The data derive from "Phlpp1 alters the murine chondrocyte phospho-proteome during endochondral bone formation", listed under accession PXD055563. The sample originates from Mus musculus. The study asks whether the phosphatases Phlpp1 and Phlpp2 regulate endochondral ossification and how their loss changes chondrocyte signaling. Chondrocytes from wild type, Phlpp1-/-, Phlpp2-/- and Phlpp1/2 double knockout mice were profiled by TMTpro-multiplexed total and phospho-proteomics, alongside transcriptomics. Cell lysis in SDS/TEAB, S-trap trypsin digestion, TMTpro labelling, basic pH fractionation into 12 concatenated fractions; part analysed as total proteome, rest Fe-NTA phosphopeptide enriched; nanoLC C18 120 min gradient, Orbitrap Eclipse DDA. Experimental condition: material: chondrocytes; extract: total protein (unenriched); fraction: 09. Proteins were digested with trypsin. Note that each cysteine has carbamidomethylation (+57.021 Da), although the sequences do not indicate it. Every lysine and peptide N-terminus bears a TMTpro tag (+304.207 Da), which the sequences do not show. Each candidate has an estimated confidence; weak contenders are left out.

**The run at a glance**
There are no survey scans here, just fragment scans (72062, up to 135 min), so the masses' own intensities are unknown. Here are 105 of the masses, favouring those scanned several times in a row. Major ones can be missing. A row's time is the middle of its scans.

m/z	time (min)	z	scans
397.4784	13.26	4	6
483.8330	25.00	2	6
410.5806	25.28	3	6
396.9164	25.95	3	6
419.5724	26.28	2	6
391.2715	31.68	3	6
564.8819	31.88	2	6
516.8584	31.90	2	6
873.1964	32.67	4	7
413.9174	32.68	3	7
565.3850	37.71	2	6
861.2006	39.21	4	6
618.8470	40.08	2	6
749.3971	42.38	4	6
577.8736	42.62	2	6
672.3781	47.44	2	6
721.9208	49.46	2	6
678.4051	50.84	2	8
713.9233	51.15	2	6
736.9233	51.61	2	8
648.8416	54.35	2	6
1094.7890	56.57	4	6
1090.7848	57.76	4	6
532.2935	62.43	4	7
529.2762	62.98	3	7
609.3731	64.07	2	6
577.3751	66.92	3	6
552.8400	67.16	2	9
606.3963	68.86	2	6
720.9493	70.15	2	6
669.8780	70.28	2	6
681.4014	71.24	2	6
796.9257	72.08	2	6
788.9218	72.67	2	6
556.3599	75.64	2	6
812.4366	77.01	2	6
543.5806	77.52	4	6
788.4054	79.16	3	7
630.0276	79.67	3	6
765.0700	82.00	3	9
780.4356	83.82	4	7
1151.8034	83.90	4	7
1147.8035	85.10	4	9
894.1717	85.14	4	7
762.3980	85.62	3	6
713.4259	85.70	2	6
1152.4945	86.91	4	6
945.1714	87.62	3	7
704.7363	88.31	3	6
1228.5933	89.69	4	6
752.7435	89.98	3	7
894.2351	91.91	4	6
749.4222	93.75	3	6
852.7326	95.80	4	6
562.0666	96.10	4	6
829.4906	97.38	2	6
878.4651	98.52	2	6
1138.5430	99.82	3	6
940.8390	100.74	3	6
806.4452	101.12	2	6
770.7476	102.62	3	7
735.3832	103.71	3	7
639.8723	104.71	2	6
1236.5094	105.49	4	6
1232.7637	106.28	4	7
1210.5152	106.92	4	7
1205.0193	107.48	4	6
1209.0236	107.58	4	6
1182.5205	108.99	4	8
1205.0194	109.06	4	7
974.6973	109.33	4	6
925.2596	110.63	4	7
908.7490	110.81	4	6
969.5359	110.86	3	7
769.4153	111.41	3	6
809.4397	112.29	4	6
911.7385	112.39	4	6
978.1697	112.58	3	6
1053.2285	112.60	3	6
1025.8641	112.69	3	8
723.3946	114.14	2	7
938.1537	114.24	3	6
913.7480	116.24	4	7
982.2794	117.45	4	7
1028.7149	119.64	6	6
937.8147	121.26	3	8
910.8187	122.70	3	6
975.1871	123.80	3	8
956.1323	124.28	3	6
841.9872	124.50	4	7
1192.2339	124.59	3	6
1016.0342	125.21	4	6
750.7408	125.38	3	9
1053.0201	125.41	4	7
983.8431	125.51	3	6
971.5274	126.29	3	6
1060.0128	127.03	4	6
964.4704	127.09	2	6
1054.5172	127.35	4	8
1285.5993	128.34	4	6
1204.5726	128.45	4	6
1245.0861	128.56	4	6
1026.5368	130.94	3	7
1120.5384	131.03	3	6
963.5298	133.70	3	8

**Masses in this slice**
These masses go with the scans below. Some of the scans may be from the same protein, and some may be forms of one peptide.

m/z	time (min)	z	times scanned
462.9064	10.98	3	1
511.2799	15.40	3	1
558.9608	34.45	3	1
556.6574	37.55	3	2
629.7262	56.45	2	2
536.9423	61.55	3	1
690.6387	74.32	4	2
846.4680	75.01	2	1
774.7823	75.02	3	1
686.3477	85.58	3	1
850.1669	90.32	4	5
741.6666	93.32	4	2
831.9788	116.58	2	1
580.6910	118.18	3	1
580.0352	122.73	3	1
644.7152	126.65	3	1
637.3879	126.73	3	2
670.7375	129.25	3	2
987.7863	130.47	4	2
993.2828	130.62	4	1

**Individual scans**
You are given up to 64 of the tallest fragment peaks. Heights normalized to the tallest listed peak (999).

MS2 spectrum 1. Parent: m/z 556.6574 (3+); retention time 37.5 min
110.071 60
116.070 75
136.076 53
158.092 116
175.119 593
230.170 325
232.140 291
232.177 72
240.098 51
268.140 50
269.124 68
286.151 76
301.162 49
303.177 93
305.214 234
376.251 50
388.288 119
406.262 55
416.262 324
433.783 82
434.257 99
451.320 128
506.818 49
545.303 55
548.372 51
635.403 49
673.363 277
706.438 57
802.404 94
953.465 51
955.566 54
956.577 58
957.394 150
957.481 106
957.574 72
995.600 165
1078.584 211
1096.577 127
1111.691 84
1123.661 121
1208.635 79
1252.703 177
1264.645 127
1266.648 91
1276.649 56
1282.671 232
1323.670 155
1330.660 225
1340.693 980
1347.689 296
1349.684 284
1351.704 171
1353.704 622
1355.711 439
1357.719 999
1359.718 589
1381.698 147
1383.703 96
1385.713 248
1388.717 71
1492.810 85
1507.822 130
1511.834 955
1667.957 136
Suggested sequence: EKEQELQR
How sure: 99%
Alternatives: -
Peak identities:
110.071 60 ?
116.070 75 ?
136.076 53 ?
158.092 116 y1-17
175.119 593 y1
230.170 325 ?
232.140 291 ?
232.177 72 ?
240.098 51 ?
268.140 50 y6(3+)
269.124 68 ?
286.151 76 y2-17
301.162 49 ?
303.177 93 y2
305.214 234 cleaved tag
376.251 50 ?
388.288 119 ?
406.262 55 a1
416.262 324 y3
433.783 82 b2(2+)
434.257 99 b1
451.320 128 ?
506.818 49 ?
545.303 55 y4
548.372 51 ?
635.403 49 ?
673.363 277 y5
706.438 57 ?
802.404 94 y6
953.465 51 ?
955.566 54 ?
956.577 58 ?
957.394 150 ?
957.481 106 ?
957.574 72 ?
995.600 165 b3
1078.584 211 ?
1096.577 127 ?
1111.691 84 ?
1123.661 121 b4
1208.635 79 ?
1252.703 177 b5
1264.645 127 ?
1266.648 91 ?
1276.649 56 ?
1282.671 232 ?
1323.670 155 ?
1330.660 225 ?
1340.693 980 ?
1347.689 296 ?
1349.684 284 ?
1351.704 171 ?
1353.704 622 ?
1355.711 439 ?
1357.719 999 ?
1359.718 589 ?
1381.698 147 ?
1383.703 96 ?
1385.713 248 ?
1388.717 71 ?
1492.810 85 ?
1507.822 130 ?
1511.834 955 ?
1667.957 136 precursor

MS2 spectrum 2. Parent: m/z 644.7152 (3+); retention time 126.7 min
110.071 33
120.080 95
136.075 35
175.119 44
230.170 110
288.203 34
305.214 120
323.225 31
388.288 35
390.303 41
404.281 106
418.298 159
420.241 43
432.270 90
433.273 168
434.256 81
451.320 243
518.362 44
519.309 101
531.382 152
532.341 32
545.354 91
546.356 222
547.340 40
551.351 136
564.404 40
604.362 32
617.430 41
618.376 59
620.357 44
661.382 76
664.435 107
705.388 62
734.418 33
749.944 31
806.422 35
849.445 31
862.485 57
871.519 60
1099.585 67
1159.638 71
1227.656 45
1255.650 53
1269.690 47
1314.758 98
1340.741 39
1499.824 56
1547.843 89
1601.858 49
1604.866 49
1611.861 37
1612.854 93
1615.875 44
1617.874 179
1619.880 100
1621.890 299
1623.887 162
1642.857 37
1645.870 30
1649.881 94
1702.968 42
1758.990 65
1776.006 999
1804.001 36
Suggested sequence: ELAPLFEELIK with a sodium ion in place of a proton (+21.982 Da); the site is not settled
How sure: 40%
Alternatives: -
Peak identities:
110.071 33 ?
120.080 95 immonium F
136.075 35 ?
175.119 44 ?
230.170 110 ?
288.203 34 ?
305.214 120 cleaved tag
323.225 31 ?
388.288 35 ?
390.303 41 ?
404.281 106 ?
418.298 159 ?
420.241 43 ?
432.270 90 ?
433.273 168 ?
434.256 81 b1
451.320 243 y1
518.362 44 ?
519.309 101 ?
531.382 152 ?
532.341 32 ?
545.354 91 ?
546.356 222 ?
547.340 40 b2
551.351 136 ?
564.404 40 y2
604.362 32 ?
617.430 41 ?
618.376 59 b3
620.357 44 ?
661.382 76 ?
664.435 107 ?
705.388 62 ?
734.418 33 ?
749.944 31 y10(2+)
806.422 35 ?
849.445 31 ?
862.485 57 ?
871.519 60 ?
1099.585 67 ?
1159.638 71 ?
1227.656 45 a8
1255.650 53 b8
1269.690 47 ?
1314.758 98 y8
1340.741 39 ?
1499.824 56 ?
1547.843 89 ?
1601.858 49 ?
1604.866 49 ?
1611.861 37 ?
1612.854 93 ?
1615.875 44 ?
1617.874 179 ?
1619.880 100 ?
1621.890 299 ?
1623.887 162 ?
1642.857 37 ?
1645.870 30 ?
1649.881 94 ?
1702.968 42 ?
1758.990 65 ?
1776.006 999 ?
1804.001 36 ?

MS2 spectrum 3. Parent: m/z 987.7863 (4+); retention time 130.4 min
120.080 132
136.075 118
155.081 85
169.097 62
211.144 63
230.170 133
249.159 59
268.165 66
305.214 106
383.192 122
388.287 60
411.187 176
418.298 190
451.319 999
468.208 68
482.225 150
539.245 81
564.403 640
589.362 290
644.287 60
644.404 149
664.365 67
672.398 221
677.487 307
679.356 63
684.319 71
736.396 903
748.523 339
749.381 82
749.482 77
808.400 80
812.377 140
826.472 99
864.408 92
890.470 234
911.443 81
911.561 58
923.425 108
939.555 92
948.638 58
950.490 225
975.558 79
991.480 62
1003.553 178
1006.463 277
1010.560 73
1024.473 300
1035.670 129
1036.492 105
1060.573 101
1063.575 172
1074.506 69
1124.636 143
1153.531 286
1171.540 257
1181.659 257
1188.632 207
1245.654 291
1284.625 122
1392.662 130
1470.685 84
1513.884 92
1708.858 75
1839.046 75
Suggested sequence: LGGGM(ox)PGLGQGPPTDAPAVDTAEQVYISSLALLK
How sure: 90%
Alternatives: -
Peak identities:
120.080 132 ?
136.075 118 immonium Y
155.081 85 int(PG)
169.097 62 int(AP)
211.144 63 ?
230.170 133 ?
249.159 59 ?
268.165 66 int(PGL)
305.214 106 cleaved tag
383.192 122 int(PAVD)
388.287 60 ?
411.187 176 int(PPTD)
418.298 190 b1
451.319 999 y1
468.208 68 ?
482.225 150 int(PPTDA)
539.245 81 ?
564.403 640 y2
589.362 290 b4
644.287 60 ?
644.404 149 ?
664.365 67 ?
672.398 221 b5-64
677.487 307 y3
679.356 63 ?
684.319 71 ?
736.396 903 b5
748.523 339 y4
749.381 82 ?
749.482 77 ?
808.400 80 ?
812.377 140 ?
826.472 99 b7-64
864.408 92 ?
890.470 234 b7
911.443 81 ?
911.561 58 ?
923.425 108 ?
939.555 92 b8-64
948.638 58 y6
950.490 225 ?
975.558 79 a8
991.480 62 ?
1003.553 178 b8
1006.463 277 ?
1010.560 73 ?
1024.473 300 ?
1035.670 129 y7
1036.492 105 ?
1060.573 101 b9
1063.575 172 ?
1074.506 69 ?
1124.636 143 b10-64
1153.531 286 ?
1171.540 257 ?
1181.659 257 b11-64
1188.632 207 b10
1245.654 291 b11
1284.625 122 ?
1392.662 130 ?
1470.685 84 ?
1513.884 92 ?
1708.858 75 b16-18
1839.046 75 ?

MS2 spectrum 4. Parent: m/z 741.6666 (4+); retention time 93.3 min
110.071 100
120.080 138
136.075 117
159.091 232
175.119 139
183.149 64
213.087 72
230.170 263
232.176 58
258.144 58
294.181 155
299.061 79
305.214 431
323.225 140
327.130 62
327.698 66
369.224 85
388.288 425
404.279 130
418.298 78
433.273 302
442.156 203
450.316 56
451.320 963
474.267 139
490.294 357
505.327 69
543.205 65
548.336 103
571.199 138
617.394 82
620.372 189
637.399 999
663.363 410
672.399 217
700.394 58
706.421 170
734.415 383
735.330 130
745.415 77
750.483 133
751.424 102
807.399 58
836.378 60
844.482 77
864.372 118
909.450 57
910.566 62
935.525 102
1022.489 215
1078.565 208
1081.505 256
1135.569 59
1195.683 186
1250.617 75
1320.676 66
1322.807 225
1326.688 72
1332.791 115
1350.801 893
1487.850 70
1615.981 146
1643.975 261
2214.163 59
Suggested sequence: QGPFPSKPPVPDNDEIWK
How sure: 90%
Alternatives: -
Peak identities:
110.071 100 ?
120.080 138 immonium F
136.075 117 ?
159.091 232 immonium W
175.119 139 ?
183.149 64 ?
213.087 72 int(PD)
230.170 263 ?
232.176 58 ?
258.144 58 ?
294.181 155 int(PPV)
299.061 79 ?
305.214 431 cleaved tag
323.225 140 ?
327.130 62 int(PDN)
327.698 66 ?
369.224 85 ?
388.288 425 ?
404.279 130 ?
418.298 78 ?
433.273 302 b1
442.156 203 int(PDND)
450.316 56 ?
451.320 963 y1
474.267 139 ?
490.294 357 b2
505.327 69 ?
543.205 65 ?
548.336 103 ?
571.199 138 int(PDNDE)
617.394 82 int(PSK)
620.372 189 y2-17
637.399 999 y2
663.363 410 ?
672.399 217 ?
700.394 58 ?
706.421 170 a4
734.415 383 b4
735.330 130 ?
745.415 77 ?
750.483 133 y3
751.424 102 ?
807.399 58 ?
836.378 60 ?
844.482 77 ?
864.372 118 ?
909.450 57 ?
910.566 62 int(PSKPPV)
935.525 102 ?
1022.489 215 ?
1078.565 208 ?
1081.505 256 ?
1135.569 59 ?
1195.683 186 ?
1250.617 75 ?
1320.676 66 y8
1322.807 225 a7
1326.688 72 ?
1332.791 115 b7-18
1350.801 893 b7
1487.850 70 ?
1615.981 146 a10
1643.975 261 b10
2214.163 59 b15

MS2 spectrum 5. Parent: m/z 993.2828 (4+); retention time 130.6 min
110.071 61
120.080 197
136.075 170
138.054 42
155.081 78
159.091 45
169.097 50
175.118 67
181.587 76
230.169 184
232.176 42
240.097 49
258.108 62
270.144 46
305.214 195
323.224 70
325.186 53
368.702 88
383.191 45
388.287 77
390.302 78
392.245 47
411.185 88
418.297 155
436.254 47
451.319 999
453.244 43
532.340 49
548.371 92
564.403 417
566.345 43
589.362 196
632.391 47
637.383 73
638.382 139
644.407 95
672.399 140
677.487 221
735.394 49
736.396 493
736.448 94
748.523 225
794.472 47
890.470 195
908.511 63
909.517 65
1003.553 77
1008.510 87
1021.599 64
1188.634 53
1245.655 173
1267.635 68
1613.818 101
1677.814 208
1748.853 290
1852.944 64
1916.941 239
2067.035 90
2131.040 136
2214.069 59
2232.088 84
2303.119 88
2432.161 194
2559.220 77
Against scan 3, the neutral mass is about 21.99 Da heavier. Recurring here: scan 3's b7, b8, b10, b11, y1, y2, y3 and y4.
Suggested sequence: LGGGM(ox)PGLGQGPPTDAPAVDTAEQVYISSLALLK, carrying a sodium ion in place of a proton (+21.982 Da) at an undetermined site
How sure: 90%
Alternatives: -
Peak identities:
110.071 61 ?
120.080 197 ?
136.075 170 immonium Y
138.054 42 ?
155.081 78 int(PG)
159.091 45 ?
169.097 50 int(AP)
175.118 67 ?
181.587 76 ?
230.169 184 ?
232.176 42 ?
240.097 49 int(EQ-18)
258.108 62 int(EQ)
270.144 46 ?
305.214 195 cleaved tag
323.224 70 ?
325.186 53 int(PGLG)
368.702 88 ?
383.191 45 int(PAVD)
388.287 77 ?
390.302 78 a1
392.245 47 ?
411.185 88 ?
418.297 155 b1
436.254 47 ?
451.319 999 y1
453.244 43 int(PGLGQ)
532.340 49 b3
548.371 92 ?
564.403 417 y2
566.345 43 ?
589.362 196 b4
632.391 47 ?
637.383 73 ?
638.382 139 ?
644.407 95 ?
672.399 140 b5-64
677.487 221 y3
735.394 49 ?
736.396 493 b5
736.448 94 ?
748.523 225 y4
794.472 47 ?
890.470 195 b7
908.511 63 ?
909.517 65 ?
1003.553 77 b8
1008.510 87 ?
1021.599 64 ?
1188.634 53 b10
1245.655 173 b11
1267.635 68 ?
1613.818 101 b15-64
1677.814 208 b15
1748.853 290 b16
1852.944 64 b18-64
1916.941 239 b18
2067.035 90 b20-64
2131.040 136 b20
2214.069 59 b21-18
2232.088 84 b21
2303.119 88 b22
2432.161 194 b23
2559.220 77 ?

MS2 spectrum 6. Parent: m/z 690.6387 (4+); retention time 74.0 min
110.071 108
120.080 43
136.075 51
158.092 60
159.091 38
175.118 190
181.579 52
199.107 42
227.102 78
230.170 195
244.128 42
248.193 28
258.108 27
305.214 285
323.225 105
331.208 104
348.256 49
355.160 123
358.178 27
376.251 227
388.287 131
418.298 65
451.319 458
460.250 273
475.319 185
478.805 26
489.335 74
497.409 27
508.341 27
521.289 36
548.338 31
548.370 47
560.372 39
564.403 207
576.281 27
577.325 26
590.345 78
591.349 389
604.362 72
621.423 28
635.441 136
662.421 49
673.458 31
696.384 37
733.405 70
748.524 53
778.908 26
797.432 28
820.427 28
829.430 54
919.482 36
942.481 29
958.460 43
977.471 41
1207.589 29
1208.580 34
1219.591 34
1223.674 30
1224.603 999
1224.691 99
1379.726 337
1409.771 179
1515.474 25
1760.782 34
Suggested sequence: AVEEEDKM(ox)TPEQLAIK
How sure: 99%
Alternatives: -
Peak identities:
110.071 108 ?
120.080 43 ?
136.075 51 ?
158.092 60 ?
159.091 38 ?
175.118 190 ?
181.579 52 ?
199.107 42 ?
227.102 78 ?
230.170 195 ?
244.128 42 ?
248.193 28 ?
258.108 27 ?
305.214 285 cleaved tag
323.225 105 ?
331.208 104 ?
348.256 49 a1
355.160 123 int(PEQ)
358.178 27 ?
376.251 227 b1
388.287 131 ?
418.298 65 ?
451.319 458 y1
460.250 273 ?
475.319 185 b2
478.805 26 ?
489.335 74 ?
497.409 27 ?
508.341 27 ?
521.289 36 ?
548.338 31 ?
548.370 47 ?
560.372 39 ?
564.403 207 y2
576.281 27 ?
577.325 26 ?
590.345 78 ?
591.349 389 ?
604.362 72 b3
621.423 28 ?
635.441 136 y3
662.421 49 ?
673.458 31 ?
696.384 37 b7-18(2+)
733.405 70 b4
748.524 53 y4
778.908 26 b8(2+)
797.432 28 ?
820.427 28 b9-18(2+)
829.430 54 b9(2+)
919.482 36 ?
942.481 29 b11(2+)
958.460 43 ?
977.471 41 b6
1207.589 29 ?
1208.580 34 ?
1219.591 34 ?
1223.674 30 ?
1224.603 999 ?
1224.691 99 ?
1379.726 337 ?
1409.771 179 b7
1515.474 25 ?
1760.782 34 ?

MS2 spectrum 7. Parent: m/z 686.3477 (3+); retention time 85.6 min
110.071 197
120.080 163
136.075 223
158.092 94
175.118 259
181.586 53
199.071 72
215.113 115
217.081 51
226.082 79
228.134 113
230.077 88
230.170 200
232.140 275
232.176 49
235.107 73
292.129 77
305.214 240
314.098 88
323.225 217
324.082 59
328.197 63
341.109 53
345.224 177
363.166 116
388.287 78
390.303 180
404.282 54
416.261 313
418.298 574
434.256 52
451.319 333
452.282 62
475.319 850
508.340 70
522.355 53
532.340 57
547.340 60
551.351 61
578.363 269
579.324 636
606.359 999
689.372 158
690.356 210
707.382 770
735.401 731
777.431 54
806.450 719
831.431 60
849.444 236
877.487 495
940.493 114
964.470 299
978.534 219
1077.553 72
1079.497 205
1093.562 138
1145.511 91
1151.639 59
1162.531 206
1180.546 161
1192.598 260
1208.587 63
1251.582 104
Suggested sequence: LGMENDDTAVQYAIGR
How sure: 99%
Alternatives: -
Peak identities:
110.071 197 ?
120.080 163 ?
136.075 223 immonium Y
158.092 94 y1-17
175.118 259 y1
181.586 53 ?
199.071 72 int(DT-18)
215.113 115 y2-17
217.081 51 int(DT)
226.082 79 ?
228.134 113 int(VQ)
230.077 88 int(ND)
230.170 200 ?
232.140 275 y2
232.176 49 ?
235.107 73 int(YA)
292.129 77 int(QY)
305.214 240 cleaved tag
314.098 88 ?
323.225 217 ?
324.082 59 ?
328.197 63 y3-17
341.109 53 ?
345.224 177 y3
363.166 116 int(QYA)
388.287 78 ?
390.303 180 a1
404.282 54 ?
416.261 313 y4
418.298 574 b1
434.256 52 ?
451.319 333 ?
452.282 62 ?
475.319 850 b2
508.340 70 ?
522.355 53 ?
532.340 57 ?
547.340 60 ?
551.351 61 ?
578.363 269 a3
579.324 636 y5
606.359 999 b3
689.372 158 ?
690.356 210 y6-17
707.382 770 y6
735.401 731 b4
777.431 54 ?
806.450 719 y7
831.431 60 b5-18
849.444 236 b5
877.487 495 y8
940.493 114 ?
964.470 299 b6
978.534 219 y9
1077.553 72 ?
1079.497 205 b7
1093.562 138 y10
1145.511 91 ?
1151.639 59 ?
1162.531 206 b8-18
1180.546 161 b8
1192.598 260 ?
1208.587 63 y11
1251.582 104 b9

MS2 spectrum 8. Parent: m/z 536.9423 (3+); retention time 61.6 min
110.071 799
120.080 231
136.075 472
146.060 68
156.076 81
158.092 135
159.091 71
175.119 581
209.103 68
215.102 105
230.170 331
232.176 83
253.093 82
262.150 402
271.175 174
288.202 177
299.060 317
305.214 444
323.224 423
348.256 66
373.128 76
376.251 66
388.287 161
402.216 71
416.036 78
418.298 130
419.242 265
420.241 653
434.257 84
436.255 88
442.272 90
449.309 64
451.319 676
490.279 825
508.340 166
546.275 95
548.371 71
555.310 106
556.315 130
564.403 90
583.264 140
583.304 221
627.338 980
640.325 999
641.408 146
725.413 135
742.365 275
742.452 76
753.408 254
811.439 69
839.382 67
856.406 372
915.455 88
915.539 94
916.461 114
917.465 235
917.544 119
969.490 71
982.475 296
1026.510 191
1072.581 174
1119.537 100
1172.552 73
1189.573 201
Suggested sequence: DYGLNDHAMLR
How sure: 99%
Alternatives: -
Peak identities:
110.071 799 immonium H
120.080 231 ?
136.075 472 immonium Y
146.060 68 ?
156.076 81 ?
158.092 135 y1-17
159.091 71 ?
175.119 581 y1
209.103 68 int(HA)
215.102 105 ?
230.170 331 ?
232.176 83 ?
253.093 82 int(DH)
262.150 402 ?
271.175 174 y2-17
288.202 177 y2
299.060 317 ?
305.214 444 cleaved tag
323.224 423 ?
348.256 66 ?
373.128 76 ?
376.251 66 ?
388.287 161 ?
402.216 71 y3-17
416.036 78 ?
418.298 130 ?
419.242 265 y3
420.241 653 b1
434.257 84 ?
436.255 88 ?
442.272 90 ?
449.309 64 ?
451.319 676 ?
490.279 825 y4
508.340 166 ?
546.275 95 ?
548.371 71 ?
555.310 106 a2
556.315 130 ?
564.403 90 ?
583.264 140 ?
583.304 221 b2
627.338 980 y5
640.325 999 b3
641.408 146 ?
725.413 135 a4
742.365 275 y6
742.452 76 ?
753.408 254 b4
811.439 69 ?
839.382 67 y7-17
856.406 372 y7
915.455 88 ?
915.539 94 ?
916.461 114 ?
917.465 235 ?
917.544 119 ?
969.490 71 y8
982.475 296 b6
1026.510 191 y9
1072.581 174 ?
1119.537 100 b7
1172.552 73 b8-18
1189.573 201 y10

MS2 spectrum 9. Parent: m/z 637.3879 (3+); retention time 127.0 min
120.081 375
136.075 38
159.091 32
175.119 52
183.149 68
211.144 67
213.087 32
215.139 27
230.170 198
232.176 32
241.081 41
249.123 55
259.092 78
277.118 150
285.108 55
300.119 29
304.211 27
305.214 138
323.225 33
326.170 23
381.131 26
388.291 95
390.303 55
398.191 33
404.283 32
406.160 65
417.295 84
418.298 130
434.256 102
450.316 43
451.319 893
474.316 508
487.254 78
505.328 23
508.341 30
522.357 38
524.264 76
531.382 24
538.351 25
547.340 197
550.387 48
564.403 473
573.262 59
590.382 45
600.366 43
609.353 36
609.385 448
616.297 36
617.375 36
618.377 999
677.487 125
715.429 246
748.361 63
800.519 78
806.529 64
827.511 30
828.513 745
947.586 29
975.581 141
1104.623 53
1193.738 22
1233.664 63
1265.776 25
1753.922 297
Suggested sequence: ELAPLFEELIK
How sure: 99%
Alternatives: -
Peak identities:
120.081 375 immonium F
136.075 38 ?
159.091 32 ?
175.119 52 ?
183.149 68 int(PL-28)
211.144 67 int(PL)
213.087 32 ?
215.139 27 ?
230.170 198 ?
232.176 32 ?
241.081 41 int(EE-18)
249.123 55 int(FE-28)
259.092 78 int(EE)
277.118 150 int(FE)
285.108 55 ?
300.119 29 ?
304.211 27 ?
305.214 138 cleaved tag
323.225 33 ?
326.170 23 ?
381.131 26 ?
388.291 95 ?
390.303 55 ?
398.191 33 ?
404.283 32 ?
406.160 65 int(FEE)
417.295 84 ?
418.298 130 ?
434.256 102 b1
450.316 43 ?
451.319 893 y1
474.316 508 ?
487.254 78 int(PLFE)
505.328 23 ?
508.341 30 ?
522.357 38 ?
524.264 76 ?
531.382 24 ?
538.351 25 ?
547.340 197 b2
550.387 48 ?
564.403 473 y2
573.262 59 ?
590.382 45 a3
600.366 43 b3-18
609.353 36 ?
609.385 448 ?
616.297 36 int(PLFEE)
617.375 36 ?
618.377 999 b3
677.487 125 y3
715.429 246 b4
748.361 63 ?
800.519 78 a5
806.529 64 y4
827.511 30 ?
828.513 745 b5
947.586 29 a6
975.581 141 b6
1104.623 53 b7
1193.738 22 ?
1233.664 63 b8
1265.776 25 ?
1753.922 297 ?

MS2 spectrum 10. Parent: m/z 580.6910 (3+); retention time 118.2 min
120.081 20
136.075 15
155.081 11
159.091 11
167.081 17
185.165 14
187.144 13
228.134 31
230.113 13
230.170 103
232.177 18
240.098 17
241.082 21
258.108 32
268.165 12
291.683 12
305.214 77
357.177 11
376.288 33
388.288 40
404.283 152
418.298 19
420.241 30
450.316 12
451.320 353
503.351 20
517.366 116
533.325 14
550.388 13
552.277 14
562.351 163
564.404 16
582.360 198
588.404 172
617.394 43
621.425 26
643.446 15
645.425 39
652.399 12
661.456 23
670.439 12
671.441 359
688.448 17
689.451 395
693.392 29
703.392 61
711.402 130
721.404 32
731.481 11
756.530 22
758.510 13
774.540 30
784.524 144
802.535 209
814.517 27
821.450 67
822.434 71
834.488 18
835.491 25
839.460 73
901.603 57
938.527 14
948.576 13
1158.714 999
Suggested sequence: VLATLVQEMK
How sure: 99%
Alternatives: -
Peak identities:
120.081 20 ?
136.075 15 ?
155.081 11 ?
159.091 11 ?
167.081 17 ?
185.165 14 ?
187.144 13 ?
228.134 31 int(VQ)
230.113 13 int(QE-28)
230.170 103 ?
232.177 18 ?
240.098 17 int(QE-18)
241.082 21 ?
258.108 32 int(QE)
268.165 12 ?
291.683 12 y2(2+)
305.214 77 cleaved tag
357.177 11 int(VQE)
376.288 33 a1
388.288 40 ?
404.283 152 b1
418.298 19 ?
420.241 30 ?
450.316 12 ?
451.320 353 y1
503.351 20 ?
517.366 116 b2
533.325 14 ?
550.388 13 ?
552.277 14 ?
562.351 163 ?
564.404 16 ?
582.360 198 y2
588.404 172 b3
617.394 43 ?
621.425 26 ?
643.446 15 ?
645.425 39 ?
652.399 12 ?
661.456 23 a4
670.439 12 ?
671.441 359 b4-18
688.448 17 ?
689.451 395 b4
693.392 29 y3-18
703.392 61 ?
711.402 130 y3
721.404 32 ?
731.481 11 ?
756.530 22 ?
758.510 13 ?
774.540 30 a5
784.524 144 b5-18
802.535 209 b5
814.517 27 ?
821.450 67 y4-18
822.434 71 y4-17
834.488 18 ?
835.491 25 ?
839.460 73 y4
901.603 57 b6
938.527 14 y5
948.576 13 ?
1158.714 999 b8

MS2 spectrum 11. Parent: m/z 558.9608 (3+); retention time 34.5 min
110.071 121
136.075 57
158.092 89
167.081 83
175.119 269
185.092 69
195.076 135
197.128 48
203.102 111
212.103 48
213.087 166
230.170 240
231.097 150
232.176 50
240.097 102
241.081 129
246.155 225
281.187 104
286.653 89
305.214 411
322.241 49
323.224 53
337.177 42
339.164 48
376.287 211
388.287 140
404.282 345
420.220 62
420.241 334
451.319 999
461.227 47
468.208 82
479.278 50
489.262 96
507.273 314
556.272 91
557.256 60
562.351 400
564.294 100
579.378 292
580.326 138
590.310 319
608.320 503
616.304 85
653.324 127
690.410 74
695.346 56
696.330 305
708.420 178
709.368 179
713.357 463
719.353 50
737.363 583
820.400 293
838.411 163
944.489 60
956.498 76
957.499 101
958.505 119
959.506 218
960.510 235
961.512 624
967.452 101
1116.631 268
Suggested sequence: DSTETEEQK
How sure: 99%
Alternatives: -
Peak identities:
110.071 121 ?
136.075 57 ?
158.092 89 ?
167.081 83 ?
175.119 269 ?
185.092 69 ?
195.076 135 ?
197.128 48 ?
203.102 111 int(TE-28)
212.103 48 ?
213.087 166 int(TE-18)
230.170 240 ?
231.097 150 int(TE)
232.176 50 ?
240.097 102 ?
241.081 129 ?
246.155 225 ?
281.187 104 ?
286.653 89 ?
305.214 411 cleaved tag
322.241 49 ?
323.224 53 ?
337.177 42 ?
339.164 48 ?
376.287 211 ?
388.287 140 ?
404.282 345 ?
420.220 62 ?
420.241 334 b1
451.319 999 y1
461.227 47 ?
468.208 82 ?
479.278 50 a2
489.262 96 b2-18
507.273 314 b2
556.272 91 ?
557.256 60 ?
562.351 400 y2-17
564.294 100 ?
579.378 292 y2
580.326 138 a3
590.310 319 b3-18
608.320 503 b3
616.304 85 ?
653.324 127 ?
690.410 74 y3-18
695.346 56 ?
696.330 305 ?
708.420 178 y3
709.368 179 a4
713.357 463 ?
719.353 50 b4-18
737.363 583 b4
820.400 293 b5-18
838.411 163 b5
944.489 60 ?
956.498 76 ?
957.499 101 ?
958.505 119 ?
959.506 218 ?
960.510 235 ?
961.512 624 ?
967.452 101 b6
1116.631 268 ?

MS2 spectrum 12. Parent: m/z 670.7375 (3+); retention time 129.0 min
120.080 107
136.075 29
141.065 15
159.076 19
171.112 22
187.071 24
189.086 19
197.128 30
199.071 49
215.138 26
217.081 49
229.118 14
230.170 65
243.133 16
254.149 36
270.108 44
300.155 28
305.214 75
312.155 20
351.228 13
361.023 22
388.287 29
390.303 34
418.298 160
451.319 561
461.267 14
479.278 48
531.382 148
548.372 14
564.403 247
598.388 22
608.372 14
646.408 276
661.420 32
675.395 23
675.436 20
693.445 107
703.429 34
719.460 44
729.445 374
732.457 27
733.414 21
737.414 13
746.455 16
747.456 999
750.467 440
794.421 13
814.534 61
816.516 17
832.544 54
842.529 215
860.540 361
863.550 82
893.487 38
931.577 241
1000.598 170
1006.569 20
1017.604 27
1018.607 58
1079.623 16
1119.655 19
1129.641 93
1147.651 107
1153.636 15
Suggested sequence: LIDTIASEIGELK
How sure: 99%
Alternatives: -
Peak identities:
120.080 107 ?
136.075 29 ?
141.065 15 int(AS-18)
159.076 19 int(AS)
171.112 22 int(IG)
187.071 24 int(GE)
189.086 19 int(DT-28)
197.128 30 int(TI-18)
199.071 49 int(DT-18)
215.138 26 int(TI)
217.081 49 int(DT)
229.118 14 int(ID)
230.170 65 ?
243.133 16 int(EI)
254.149 36 ?
270.108 44 ?
300.155 28 int(EIG)
305.214 75 cleaved tag
312.155 20 ?
351.228 13 ?
361.023 22 ?
388.287 29 ?
390.303 34 a1
418.298 160 b1
451.319 561 y1
461.267 14 ?
479.278 48 ?
531.382 148 b2
548.372 14 ?
564.403 247 y2
598.388 22 ?
608.372 14 ?
646.408 276 b3
661.420 32 ?
675.395 23 ?
675.436 20 y3-18
693.445 107 y3
703.429 34 ?
719.460 44 a4
729.445 374 b4-18
732.457 27 y4-18
733.414 21 ?
737.414 13 ?
746.455 16 ?
747.456 999 b4
750.467 440 y4
794.421 13 ?
814.534 61 ?
816.516 17 ?
832.544 54 a5
842.529 215 b5-18
860.540 361 b5
863.550 82 y5
893.487 38 ?
931.577 241 b6
1000.598 170 b7-18
1006.569 20 ?
1017.604 27 ?
1018.607 58 b7
1079.623 16 y7
1119.655 19 a8
1129.641 93 b8-18
1147.651 107 b8
1153.636 15 ?

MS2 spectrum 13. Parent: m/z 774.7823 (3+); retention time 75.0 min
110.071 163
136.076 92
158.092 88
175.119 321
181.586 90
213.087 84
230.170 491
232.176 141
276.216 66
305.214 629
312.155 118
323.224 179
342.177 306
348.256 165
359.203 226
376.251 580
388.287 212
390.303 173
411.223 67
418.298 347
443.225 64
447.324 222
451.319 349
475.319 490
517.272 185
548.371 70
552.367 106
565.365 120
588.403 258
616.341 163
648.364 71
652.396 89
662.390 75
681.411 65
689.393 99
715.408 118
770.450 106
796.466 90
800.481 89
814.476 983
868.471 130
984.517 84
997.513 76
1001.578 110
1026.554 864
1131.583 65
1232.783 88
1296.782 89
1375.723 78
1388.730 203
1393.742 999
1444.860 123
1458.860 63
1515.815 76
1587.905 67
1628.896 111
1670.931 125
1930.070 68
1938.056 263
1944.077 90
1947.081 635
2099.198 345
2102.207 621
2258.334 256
Suggested sequence: AVLM(ox)EKPDVVVGTPSR
How sure: 99%
Alternatives: -
Peak identities:
110.071 163 ?
136.076 92 ?
158.092 88 y1-17
175.119 321 y1
181.586 90 ?
213.087 84 int(PD)
230.170 491 ?
232.176 141 ?
276.216 66 ?
305.214 629 cleaved tag
312.155 118 int(PDV)
323.224 179 ?
342.177 306 y3-17
348.256 165 a1
359.203 226 y3
376.251 580 b1
388.287 212 ?
390.303 173 ?
411.223 67 int(PDVV)
418.298 347 ?
443.225 64 y4-17
447.324 222 a2
451.319 349 ?
475.319 490 b2
517.272 185 y5
548.371 70 ?
552.367 106 ?
565.365 120 ?
588.403 258 b3
616.341 163 y6
648.364 71 ?
652.396 89 ?
662.390 75 ?
681.411 65 ?
689.393 99 ?
715.408 118 y7
770.450 106 ?
796.466 90 y8-18
800.481 89 b5-64
814.476 983 y8
868.471 130 ?
984.517 84 ?
997.513 76 ?
1001.578 110 ?
1026.554 864 y10
1131.583 65 ?
1232.783 88 b6-64
1296.782 89 b6
1375.723 78 ?
1388.730 203 ?
1393.742 999 ?
1444.860 123 b8-64
1458.860 63 y11
1515.815 76 ?
1587.905 67 y12
1628.896 111 ?
1670.931 125 y13-64
1930.070 68 y15-17
1938.056 263 ?
1944.077 90 ?
1947.081 635 y15
2099.198 345 ?
2102.207 621 ?
2258.334 256 ?

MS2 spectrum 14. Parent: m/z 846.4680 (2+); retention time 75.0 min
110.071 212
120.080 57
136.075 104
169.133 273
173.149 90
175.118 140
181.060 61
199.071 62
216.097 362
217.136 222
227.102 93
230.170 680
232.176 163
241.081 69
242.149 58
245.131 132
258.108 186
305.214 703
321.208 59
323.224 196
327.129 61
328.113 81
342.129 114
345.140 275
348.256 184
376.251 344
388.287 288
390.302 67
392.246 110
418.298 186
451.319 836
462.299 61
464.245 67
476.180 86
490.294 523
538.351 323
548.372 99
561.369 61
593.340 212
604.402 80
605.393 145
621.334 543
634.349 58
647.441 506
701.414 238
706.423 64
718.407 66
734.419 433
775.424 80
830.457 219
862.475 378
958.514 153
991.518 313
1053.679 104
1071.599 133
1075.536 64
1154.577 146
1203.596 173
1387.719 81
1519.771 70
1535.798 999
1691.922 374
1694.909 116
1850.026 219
Suggested sequence: ANMLQEYSK
How sure: 99%
Alternatives: -
Peak identities:
110.071 212 ?
120.080 57 ?
136.075 104 immonium Y
169.133 273 ?
173.149 90 ?
175.118 140 ?
181.060 61 ?
199.071 62 ?
216.097 362 ?
217.136 222 ?
227.102 93 ?
230.170 680 ?
232.176 163 ?
241.081 69 ?
242.149 58 ?
245.131 132 ?
258.108 186 ?
305.214 703 cleaved tag
321.208 59 ?
323.224 196 ?
327.129 61 ?
328.113 81 ?
342.129 114 ?
345.140 275 ?
348.256 184 a1
376.251 344 b1
388.287 288 ?
390.302 67 ?
392.246 110 ?
418.298 186 ?
451.319 836 y1
462.299 61 a2
464.245 67 ?
476.180 86 ?
490.294 523 b2
538.351 323 y2
548.372 99 ?
561.369 61 ?
593.340 212 a3
604.402 80 ?
605.393 145 ?
621.334 543 b3
634.349 58 ?
647.441 506 ?
701.414 238 y3
706.423 64 a4
718.407 66 ?
734.419 433 b4
775.424 80 ?
830.457 219 y4
862.475 378 b5
958.514 153 y5
991.518 313 b6
1053.679 104 ?
1071.599 133 y6
1075.536 64 ?
1154.577 146 b7
1203.596 173 ?
1387.719 81 ?
1519.771 70 ?
1535.798 999 ?
1691.922 374 precursor
1694.909 116 ?
1850.026 219 ?

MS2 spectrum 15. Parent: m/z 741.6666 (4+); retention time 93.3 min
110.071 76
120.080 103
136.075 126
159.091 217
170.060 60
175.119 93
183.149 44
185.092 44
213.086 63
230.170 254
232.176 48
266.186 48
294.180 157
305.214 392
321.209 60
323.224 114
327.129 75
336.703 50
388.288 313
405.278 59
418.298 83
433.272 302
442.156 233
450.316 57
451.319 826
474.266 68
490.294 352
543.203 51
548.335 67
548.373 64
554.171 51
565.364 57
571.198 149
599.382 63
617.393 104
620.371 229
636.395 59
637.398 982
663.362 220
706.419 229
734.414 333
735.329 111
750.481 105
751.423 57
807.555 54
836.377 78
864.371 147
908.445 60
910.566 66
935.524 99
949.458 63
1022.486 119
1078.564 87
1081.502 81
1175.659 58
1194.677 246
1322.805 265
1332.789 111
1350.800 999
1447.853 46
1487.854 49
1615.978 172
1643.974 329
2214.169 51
The same precursor as scan 4 and at about the same time. Recurring here: that scan's b2, b4, b7, b10, b15, y1, y2 and y3.
Suggested sequence: QGPFPSKPPVPDNDEIWK
How sure: 99%
Alternatives: -
Peak identities:
110.071 76 ?
120.080 103 immonium F
136.075 126 ?
159.091 217 immonium W
170.060 60 ?
175.119 93 ?
183.149 44 ?
185.092 44 int(PS)
213.086 63 int(PD)
230.170 254 ?
232.176 48 ?
266.186 48 ?
294.180 157 int(PPV)
305.214 392 cleaved tag
321.209 60 ?
323.224 114 ?
327.129 75 int(PDN)
336.703 50 ?
388.288 313 ?
405.278 59 a1
418.298 83 ?
433.272 302 b1
442.156 233 int(PDND)
450.316 57 ?
451.319 826 y1
474.266 68 ?
490.294 352 b2
543.203 51 ?
548.335 67 ?
548.373 64 ?
554.171 51 ?
565.364 57 ?
571.198 149 int(PDNDE)
599.382 63 int(PSK-18)
617.393 104 int(PSK)
620.371 229 y2-17
636.395 59 ?
637.398 982 y2
663.362 220 ?
706.419 229 a4
734.414 333 b4
735.329 111 ?
750.481 105 y3
751.423 57 ?
807.555 54 ?
836.377 78 ?
864.371 147 ?
908.445 60 ?
910.566 66 int(PSKPPV)
935.524 99 ?
949.458 63 ?
1022.486 119 ?
1078.564 87 ?
1081.502 81 ?
1175.659 58 ?
1194.677 246 ?
1322.805 265 a7
1332.789 111 b7-18
1350.800 999 b7
1447.853 46 b8
1487.854 49 ?
1615.978 172 a10
1643.974 329 b10
2214.169 51 b15

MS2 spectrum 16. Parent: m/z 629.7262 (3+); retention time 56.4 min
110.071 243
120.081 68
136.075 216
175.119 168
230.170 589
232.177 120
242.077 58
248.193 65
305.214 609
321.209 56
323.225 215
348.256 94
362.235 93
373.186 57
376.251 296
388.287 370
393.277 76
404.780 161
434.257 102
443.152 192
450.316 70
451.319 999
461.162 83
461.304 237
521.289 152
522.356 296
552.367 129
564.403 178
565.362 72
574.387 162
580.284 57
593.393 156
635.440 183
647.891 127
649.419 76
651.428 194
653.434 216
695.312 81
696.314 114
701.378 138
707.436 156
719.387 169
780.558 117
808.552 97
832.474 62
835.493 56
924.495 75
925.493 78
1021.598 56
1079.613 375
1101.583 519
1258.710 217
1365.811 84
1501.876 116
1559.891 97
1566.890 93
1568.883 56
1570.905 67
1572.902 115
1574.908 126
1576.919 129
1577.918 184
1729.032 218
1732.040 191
Suggested sequence: AKPFQNAAK
How sure: 99%
Alternatives: -
Peak identities:
110.071 243 ?
120.081 68 immonium F
136.075 216 ?
175.119 168 ?
230.170 589 ?
232.177 120 ?
242.077 58 ?
248.193 65 ?
305.214 609 cleaved tag
321.209 56 ?
323.225 215 ?
348.256 94 a1
362.235 93 ?
373.186 57 int(PFQ)
376.251 296 b1
388.287 370 ?
393.277 76 ?
404.780 161 b2(2+)
434.257 102 ?
443.152 192 ?
450.316 70 ?
451.319 999 y1
461.162 83 ?
461.304 237 ?
521.289 152 ?
522.356 296 y2
552.367 129 ?
564.403 178 ?
565.362 72 ?
574.387 162 ?
580.284 57 ?
593.393 156 y3
635.440 183 ?
647.891 127 b6(2+)
649.419 76 ?
651.428 194 ?
653.434 216 ?
695.312 81 ?
696.314 114 ?
701.378 138 ?
707.436 156 y4
719.387 169 ?
780.558 117 a2
808.552 97 b2
832.474 62 ?
835.493 56 y5
924.495 75 ?
925.493 78 ?
1021.598 56 ?
1079.613 375 y7
1101.583 519 ?
1258.710 217 ?
1365.811 84 b7
1501.876 116 ?
1559.891 97 ?
1566.890 93 ?
1568.883 56 ?
1570.905 67 ?
1572.902 115 ?
1574.908 126 ?
1576.919 129 ?
1577.918 184 ?
1729.032 218 ?
1732.040 191 ?

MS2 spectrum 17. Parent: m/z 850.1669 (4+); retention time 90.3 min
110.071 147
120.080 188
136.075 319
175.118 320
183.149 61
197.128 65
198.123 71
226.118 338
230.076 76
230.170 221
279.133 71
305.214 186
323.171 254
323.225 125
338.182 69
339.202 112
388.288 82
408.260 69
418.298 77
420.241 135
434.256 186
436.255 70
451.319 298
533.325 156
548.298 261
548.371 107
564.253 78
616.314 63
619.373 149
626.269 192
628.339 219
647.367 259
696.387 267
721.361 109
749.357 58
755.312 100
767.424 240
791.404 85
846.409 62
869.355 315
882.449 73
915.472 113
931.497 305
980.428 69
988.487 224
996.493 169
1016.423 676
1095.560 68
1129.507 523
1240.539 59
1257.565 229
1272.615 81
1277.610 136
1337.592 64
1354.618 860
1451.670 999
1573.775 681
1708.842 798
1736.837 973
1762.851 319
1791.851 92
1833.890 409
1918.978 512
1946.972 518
Suggested sequence: ENVPEDSRPSTGYPLPPQIFNECQYR
How sure: 99%
Alternatives: -
Peak identities:
110.071 147 ?
120.080 188 immonium F
136.075 319 immonium Y
175.118 320 y1
183.149 61 ?
197.128 65 int(VP)
198.123 71 int(PQ-28)
226.118 338 int(PQ)
230.076 76 ?
230.170 221 ?
279.133 71 ?
305.214 186 cleaved tag
323.171 254 int(PPQ)
323.225 125 ?
338.182 69 y2
339.202 112 int(PQI)
388.288 82 ?
408.260 69 ?
418.298 77 ?
420.241 135 ?
434.256 186 b1
436.255 70 int(LPPQ)
451.319 298 ?
533.325 156 ?
548.298 261 b2
548.371 107 ?
564.253 78 ?
616.314 63 b8(2+)
619.373 149 a3
626.269 192 y4
628.339 219 ?
647.367 259 b3
696.387 267 ?
721.361 109 ?
749.357 58 ?
755.312 100 y5
767.424 240 ?
791.404 85 ?
846.409 62 ?
869.355 315 y6
882.449 73 ?
915.472 113 ?
931.497 305 ?
980.428 69 ?
988.487 224 b6
996.493 169 ?
1016.423 676 y7
1095.560 68 ?
1129.507 523 y8
1240.539 59 y9-17
1257.565 229 y9
1272.615 81 ?
1277.610 136 ?
1337.592 64 y10-17
1354.618 860 y10
1451.670 999 y11
1573.775 681 b12
1708.842 798 a13
1736.837 973 b13
1762.851 319 ?
1791.851 92 ?
1833.890 409 b14
1918.978 512 a15
1946.972 518 b15

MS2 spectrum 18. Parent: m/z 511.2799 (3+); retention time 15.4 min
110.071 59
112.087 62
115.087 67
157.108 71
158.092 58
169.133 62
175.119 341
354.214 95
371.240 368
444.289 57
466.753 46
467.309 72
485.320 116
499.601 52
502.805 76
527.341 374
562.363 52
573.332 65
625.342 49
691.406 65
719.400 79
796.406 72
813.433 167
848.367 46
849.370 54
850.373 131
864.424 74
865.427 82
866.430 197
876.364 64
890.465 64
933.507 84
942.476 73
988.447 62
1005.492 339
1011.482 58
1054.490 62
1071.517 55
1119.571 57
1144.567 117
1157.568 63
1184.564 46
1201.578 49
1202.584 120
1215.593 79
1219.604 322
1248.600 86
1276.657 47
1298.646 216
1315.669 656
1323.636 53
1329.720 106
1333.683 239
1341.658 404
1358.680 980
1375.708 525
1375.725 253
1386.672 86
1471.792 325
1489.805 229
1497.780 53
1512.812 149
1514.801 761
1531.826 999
Suggested sequence: REEGNDRPVR
How sure: 99%
Alternatives: -
Peak identities:
110.071 59 ?
112.087 62 immonium R-17
115.087 67 ?
157.108 71 y1-18
158.092 58 y1-17
169.133 62 ?
175.119 341 y1
354.214 95 y3-17
371.240 368 y3
444.289 57 ?
466.753 46 ?
467.309 72 ?
485.320 116 ?
499.601 52 ?
502.805 76 ?
527.341 374 y4
562.363 52 a2
573.332 65 b2-17
625.342 49 y5-17
691.406 65 a3
719.400 79 b3
796.406 72 y7-17
813.433 167 y7
848.367 46 ?
849.370 54 ?
850.373 131 ?
864.424 74 ?
865.427 82 ?
866.430 197 ?
876.364 64 ?
890.465 64 b5
933.507 84 ?
942.476 73 y8
988.447 62 ?
1005.492 339 b6
1011.482 58 ?
1054.490 62 y9-17
1071.517 55 y9
1119.571 57 ?
1144.567 117 b7-17
1157.568 63 ?
1184.564 46 ?
1201.578 49 ?
1202.584 120 ?
1215.593 79 ?
1219.604 322 ?
1248.600 86 ?
1276.657 47 ?
1298.646 216 ?
1315.669 656 ?
1323.636 53 ?
1329.720 106 ?
1333.683 239 ?
1341.658 404 ?
1358.680 980 ?
1375.708 525 ?
1375.725 253 ?
1386.672 86 ?
1471.792 325 ?
1489.805 229 ?
1497.780 53 ?
1512.812 149 ?
1514.801 761 ?
1531.826 999 precursor

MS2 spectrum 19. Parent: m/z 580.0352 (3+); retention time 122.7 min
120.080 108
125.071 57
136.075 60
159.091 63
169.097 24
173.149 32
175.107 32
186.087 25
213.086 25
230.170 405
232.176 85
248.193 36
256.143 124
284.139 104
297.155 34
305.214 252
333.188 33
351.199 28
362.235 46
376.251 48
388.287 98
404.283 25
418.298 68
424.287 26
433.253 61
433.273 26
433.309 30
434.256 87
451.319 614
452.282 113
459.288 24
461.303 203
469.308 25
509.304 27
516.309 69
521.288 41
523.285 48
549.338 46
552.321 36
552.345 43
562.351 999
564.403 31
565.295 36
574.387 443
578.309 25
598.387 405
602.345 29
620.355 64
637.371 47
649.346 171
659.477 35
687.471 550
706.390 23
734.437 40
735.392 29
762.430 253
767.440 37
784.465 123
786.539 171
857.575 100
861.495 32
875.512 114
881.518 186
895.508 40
Suggested sequence: GVLLVAPWFK
How sure: 99%
Alternatives: -
Peak identities:
120.080 108 immonium F
125.071 57 ?
136.075 60 ?
159.091 63 immonium W
169.097 24 int(AP)
173.149 32 ?
175.107 32 ?
186.087 25 ?
213.086 25 ?
230.170 405 ?
232.176 85 ?
248.193 36 ?
256.143 124 int(PW-28)
284.139 104 int(PW)
297.155 34 ?
305.214 252 cleaved tag
333.188 33 ?
351.199 28 ?
362.235 46 b1
376.251 48 ?
388.287 98 ?
404.283 25 ?
418.298 68 ?
424.287 26 ?
433.253 61 ?
433.273 26 ?
433.309 30 a2
434.256 87 ?
451.319 614 y1
452.282 113 ?
459.288 24 ?
461.303 203 b2
469.308 25 ?
509.304 27 ?
516.309 69 ?
521.288 41 ?
523.285 48 ?
549.338 46 ?
552.321 36 ?
552.345 43 ?
562.351 999 ?
564.403 31 ?
565.295 36 ?
574.387 443 b3
578.309 25 ?
598.387 405 y2
602.345 29 ?
620.355 64 ?
637.371 47 ?
649.346 171 ?
659.477 35 a4
687.471 550 b4
706.390 23 ?
734.437 40 ?
735.392 29 ?
762.430 253 ?
767.440 37 y3-17
784.465 123 y3
786.539 171 b5
857.575 100 b6
861.495 32 ?
875.512 114 ?
881.518 186 y4
895.508 40 ?

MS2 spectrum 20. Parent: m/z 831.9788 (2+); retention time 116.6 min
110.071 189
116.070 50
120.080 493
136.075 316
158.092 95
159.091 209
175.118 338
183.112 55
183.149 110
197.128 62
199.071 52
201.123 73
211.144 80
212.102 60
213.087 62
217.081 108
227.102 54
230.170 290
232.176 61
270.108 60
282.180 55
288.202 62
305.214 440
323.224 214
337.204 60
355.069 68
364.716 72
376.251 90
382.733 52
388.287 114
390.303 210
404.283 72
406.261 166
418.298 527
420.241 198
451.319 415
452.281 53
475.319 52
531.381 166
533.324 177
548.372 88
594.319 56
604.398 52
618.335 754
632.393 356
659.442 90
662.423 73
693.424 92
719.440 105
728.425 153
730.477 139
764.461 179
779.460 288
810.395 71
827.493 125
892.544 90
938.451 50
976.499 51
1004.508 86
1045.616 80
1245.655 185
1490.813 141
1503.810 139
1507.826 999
Suggested sequence: LLQAVTDLGWSR
How sure: 99%
Alternatives: -
Peak identities:
110.071 189 ?
116.070 50 ?
120.080 493 ?
136.075 316 ?
158.092 95 y1-17
159.091 209 immonium W
175.118 338 y1
183.112 55 ?
183.149 110 ?
197.128 62 ?
199.071 52 ?
201.123 73 ?
211.144 80 ?
212.102 60 ?
213.087 62 ?
217.081 108 ?
227.102 54 ?
230.170 290 ?
232.176 61 ?
270.108 60 ?
282.180 55 ?
288.202 62 ?
305.214 440 cleaved tag
323.224 214 ?
337.204 60 ?
355.069 68 ?
364.716 72 ?
376.251 90 ?
382.733 52 ?
388.287 114 ?
390.303 210 a1
404.283 72 ?
406.261 166 ?
418.298 527 b1
420.241 198 ?
451.319 415 ?
452.281 53 ?
475.319 52 ?
531.381 166 b2
533.324 177 ?
548.372 88 ?
594.319 56 ?
604.398 52 ?
618.335 754 y5
632.393 356 ?
659.442 90 b3
662.423 73 ?
693.424 92 ?
719.440 105 ?
728.425 153 ?
730.477 139 b4
764.461 179 ?
779.460 288 ?
810.395 71 ?
827.493 125 ?
892.544 90 ?
938.451 50 ?
976.499 51 ?
1004.508 86 y9
1045.616 80 b7
1245.655 185 y11
1490.813 141 ?
1503.810 139 ?
1507.826 999 ?

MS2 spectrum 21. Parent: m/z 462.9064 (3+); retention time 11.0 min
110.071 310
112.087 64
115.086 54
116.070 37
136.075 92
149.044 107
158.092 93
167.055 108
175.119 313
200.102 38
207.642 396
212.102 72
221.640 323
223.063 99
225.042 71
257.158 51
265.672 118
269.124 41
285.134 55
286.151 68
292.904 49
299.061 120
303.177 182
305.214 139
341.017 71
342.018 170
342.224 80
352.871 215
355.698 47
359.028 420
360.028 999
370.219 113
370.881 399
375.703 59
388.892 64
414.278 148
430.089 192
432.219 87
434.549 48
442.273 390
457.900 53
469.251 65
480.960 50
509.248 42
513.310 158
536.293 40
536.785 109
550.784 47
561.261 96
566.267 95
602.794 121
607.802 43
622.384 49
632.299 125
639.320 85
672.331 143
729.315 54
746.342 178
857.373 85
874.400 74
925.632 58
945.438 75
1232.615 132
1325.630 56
Suggested sequence: HAQNAEEQR
How sure: 99%
Alternatives: -
Peak identities:
110.071 310 immonium H
112.087 64 immonium R-17
115.086 54 ?
116.070 37 ?
136.075 92 ?
149.044 107 ?
158.092 93 y1-17
167.055 108 ?
175.119 313 y1
200.102 38 ?
207.642 396 ?
212.102 72 ?
221.640 323 b1(2+)
223.063 99 ?
225.042 71 ?
257.158 51 b2(2+)
265.672 118 ?
269.124 41 ?
285.134 55 ?
286.151 68 y2-17
292.904 49 ?
299.061 120 ?
303.177 182 y2
305.214 139 cleaved tag
341.017 71 ?
342.018 170 ?
342.224 80 ?
352.871 215 ?
355.698 47 ?
359.028 420 ?
360.028 999 ?
370.219 113 ?
370.881 399 ?
375.703 59 ?
388.892 64 ?
414.278 148 a1
430.089 192 ?
432.219 87 y3
434.549 48 ?
442.273 390 b1
457.900 53 ?
469.251 65 ?
480.960 50 ?
509.248 42 ?
513.310 158 b2
536.293 40 ?
536.785 109 ?
550.784 47 ?
561.261 96 y4
566.267 95 ?
602.794 121 ?
607.802 43 ?
622.384 49 ?
632.299 125 y5
639.320 85 ?
672.331 143 ?
729.315 54 y6-17
746.342 178 y6
857.373 85 y7-17
874.400 74 y7
925.632 58 ?
945.438 75 y8
1232.615 132 ?
1325.630 56 ?

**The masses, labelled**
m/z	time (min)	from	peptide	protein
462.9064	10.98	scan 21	HAQNAEEQR	Prrc2c
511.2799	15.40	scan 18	REEGNDRPVR	Prrc2c
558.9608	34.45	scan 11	DSTETEEQK	Prrc2c
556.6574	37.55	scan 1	EKEQELQR	Prrc2c
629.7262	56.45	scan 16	AKPFQNAAK	Setd1a
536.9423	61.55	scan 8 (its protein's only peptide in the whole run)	DYGLNDHAMLR	Mettl6 (rests on one peptide)
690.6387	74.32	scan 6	AVEEEDKM(ox)TPEQLAIK	Psmd14
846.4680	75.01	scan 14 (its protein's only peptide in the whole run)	ANMLQEYSK	Znf148 (rests on one peptide)
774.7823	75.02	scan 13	AVLM(ox)EKPDVVVGTPSR	Ddx56
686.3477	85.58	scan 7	LGMENDDTAVQYAIGR	Cstf1
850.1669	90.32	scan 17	ENVPEDSRPSTGYPLPPQIFNECQYR	Sh3bgrl
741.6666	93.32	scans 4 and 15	QGPFPSKPPVPDNDEIWK	Prrc2c
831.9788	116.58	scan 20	LLQAVTDLGWSR	Ddx56
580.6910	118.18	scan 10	VLATLVQEMK	Setd1a
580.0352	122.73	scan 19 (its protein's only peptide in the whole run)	GVLLVAPWFK	Slc23a2 (rests on one peptide)
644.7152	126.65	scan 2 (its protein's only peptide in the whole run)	ELAPLFEELIK plus a sodium ion in place of a proton (+21.982 Da), site not determined (only a guess)	Lamtor3, if the peptide is right (rests on one peptide)
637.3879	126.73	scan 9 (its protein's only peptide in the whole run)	ELAPLFEELIK	Lamtor3 (rests on one peptide)
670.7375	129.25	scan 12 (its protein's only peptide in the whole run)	LIDTIASEIGELK	Rin2 (rests on one peptide)
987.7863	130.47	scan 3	LGGGM(ox)PGLGQGPPTDAPAVDTAEQVYISSLALLK	Psmd14
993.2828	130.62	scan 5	LGGGM(ox)PGLGQGPPTDAPAVDTAEQVYISSLALLK, carrying a sodium ion in place of a proton (+21.982 Da) at an undetermined site	Psmd14

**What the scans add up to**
- Scans 1, 4, 11, 15, 18 and 21: 5 peptides of Protein PRRC2C (Prrc2c, Q3TLH4). These scans cover residues 430-447, 551-558, 840-848, 906-914 and 977-986 of its 2846 residues.
- Scans 3, 5 and 6: 2 peptides of 26S proteasome non-ATPase regulatory subunit 14 (Psmd14, O35593). These scans cover residues 7-40 and 258-273 of its 310 residues.
- Scans 10 and 16: 2 peptides of Histone-lysine N-methyltransferase SETD1A (Setd1a, E9PYH6). These scans cover residues 809-818 and 849-857 of its 1716 residues.
- Scans 13 and 20: 2 peptides of Probable ATP-dependent RNA helicase DDX56 (Ddx56, Q9D0R4). These scans cover residues 18-29 and 129-144 of its 546 residues.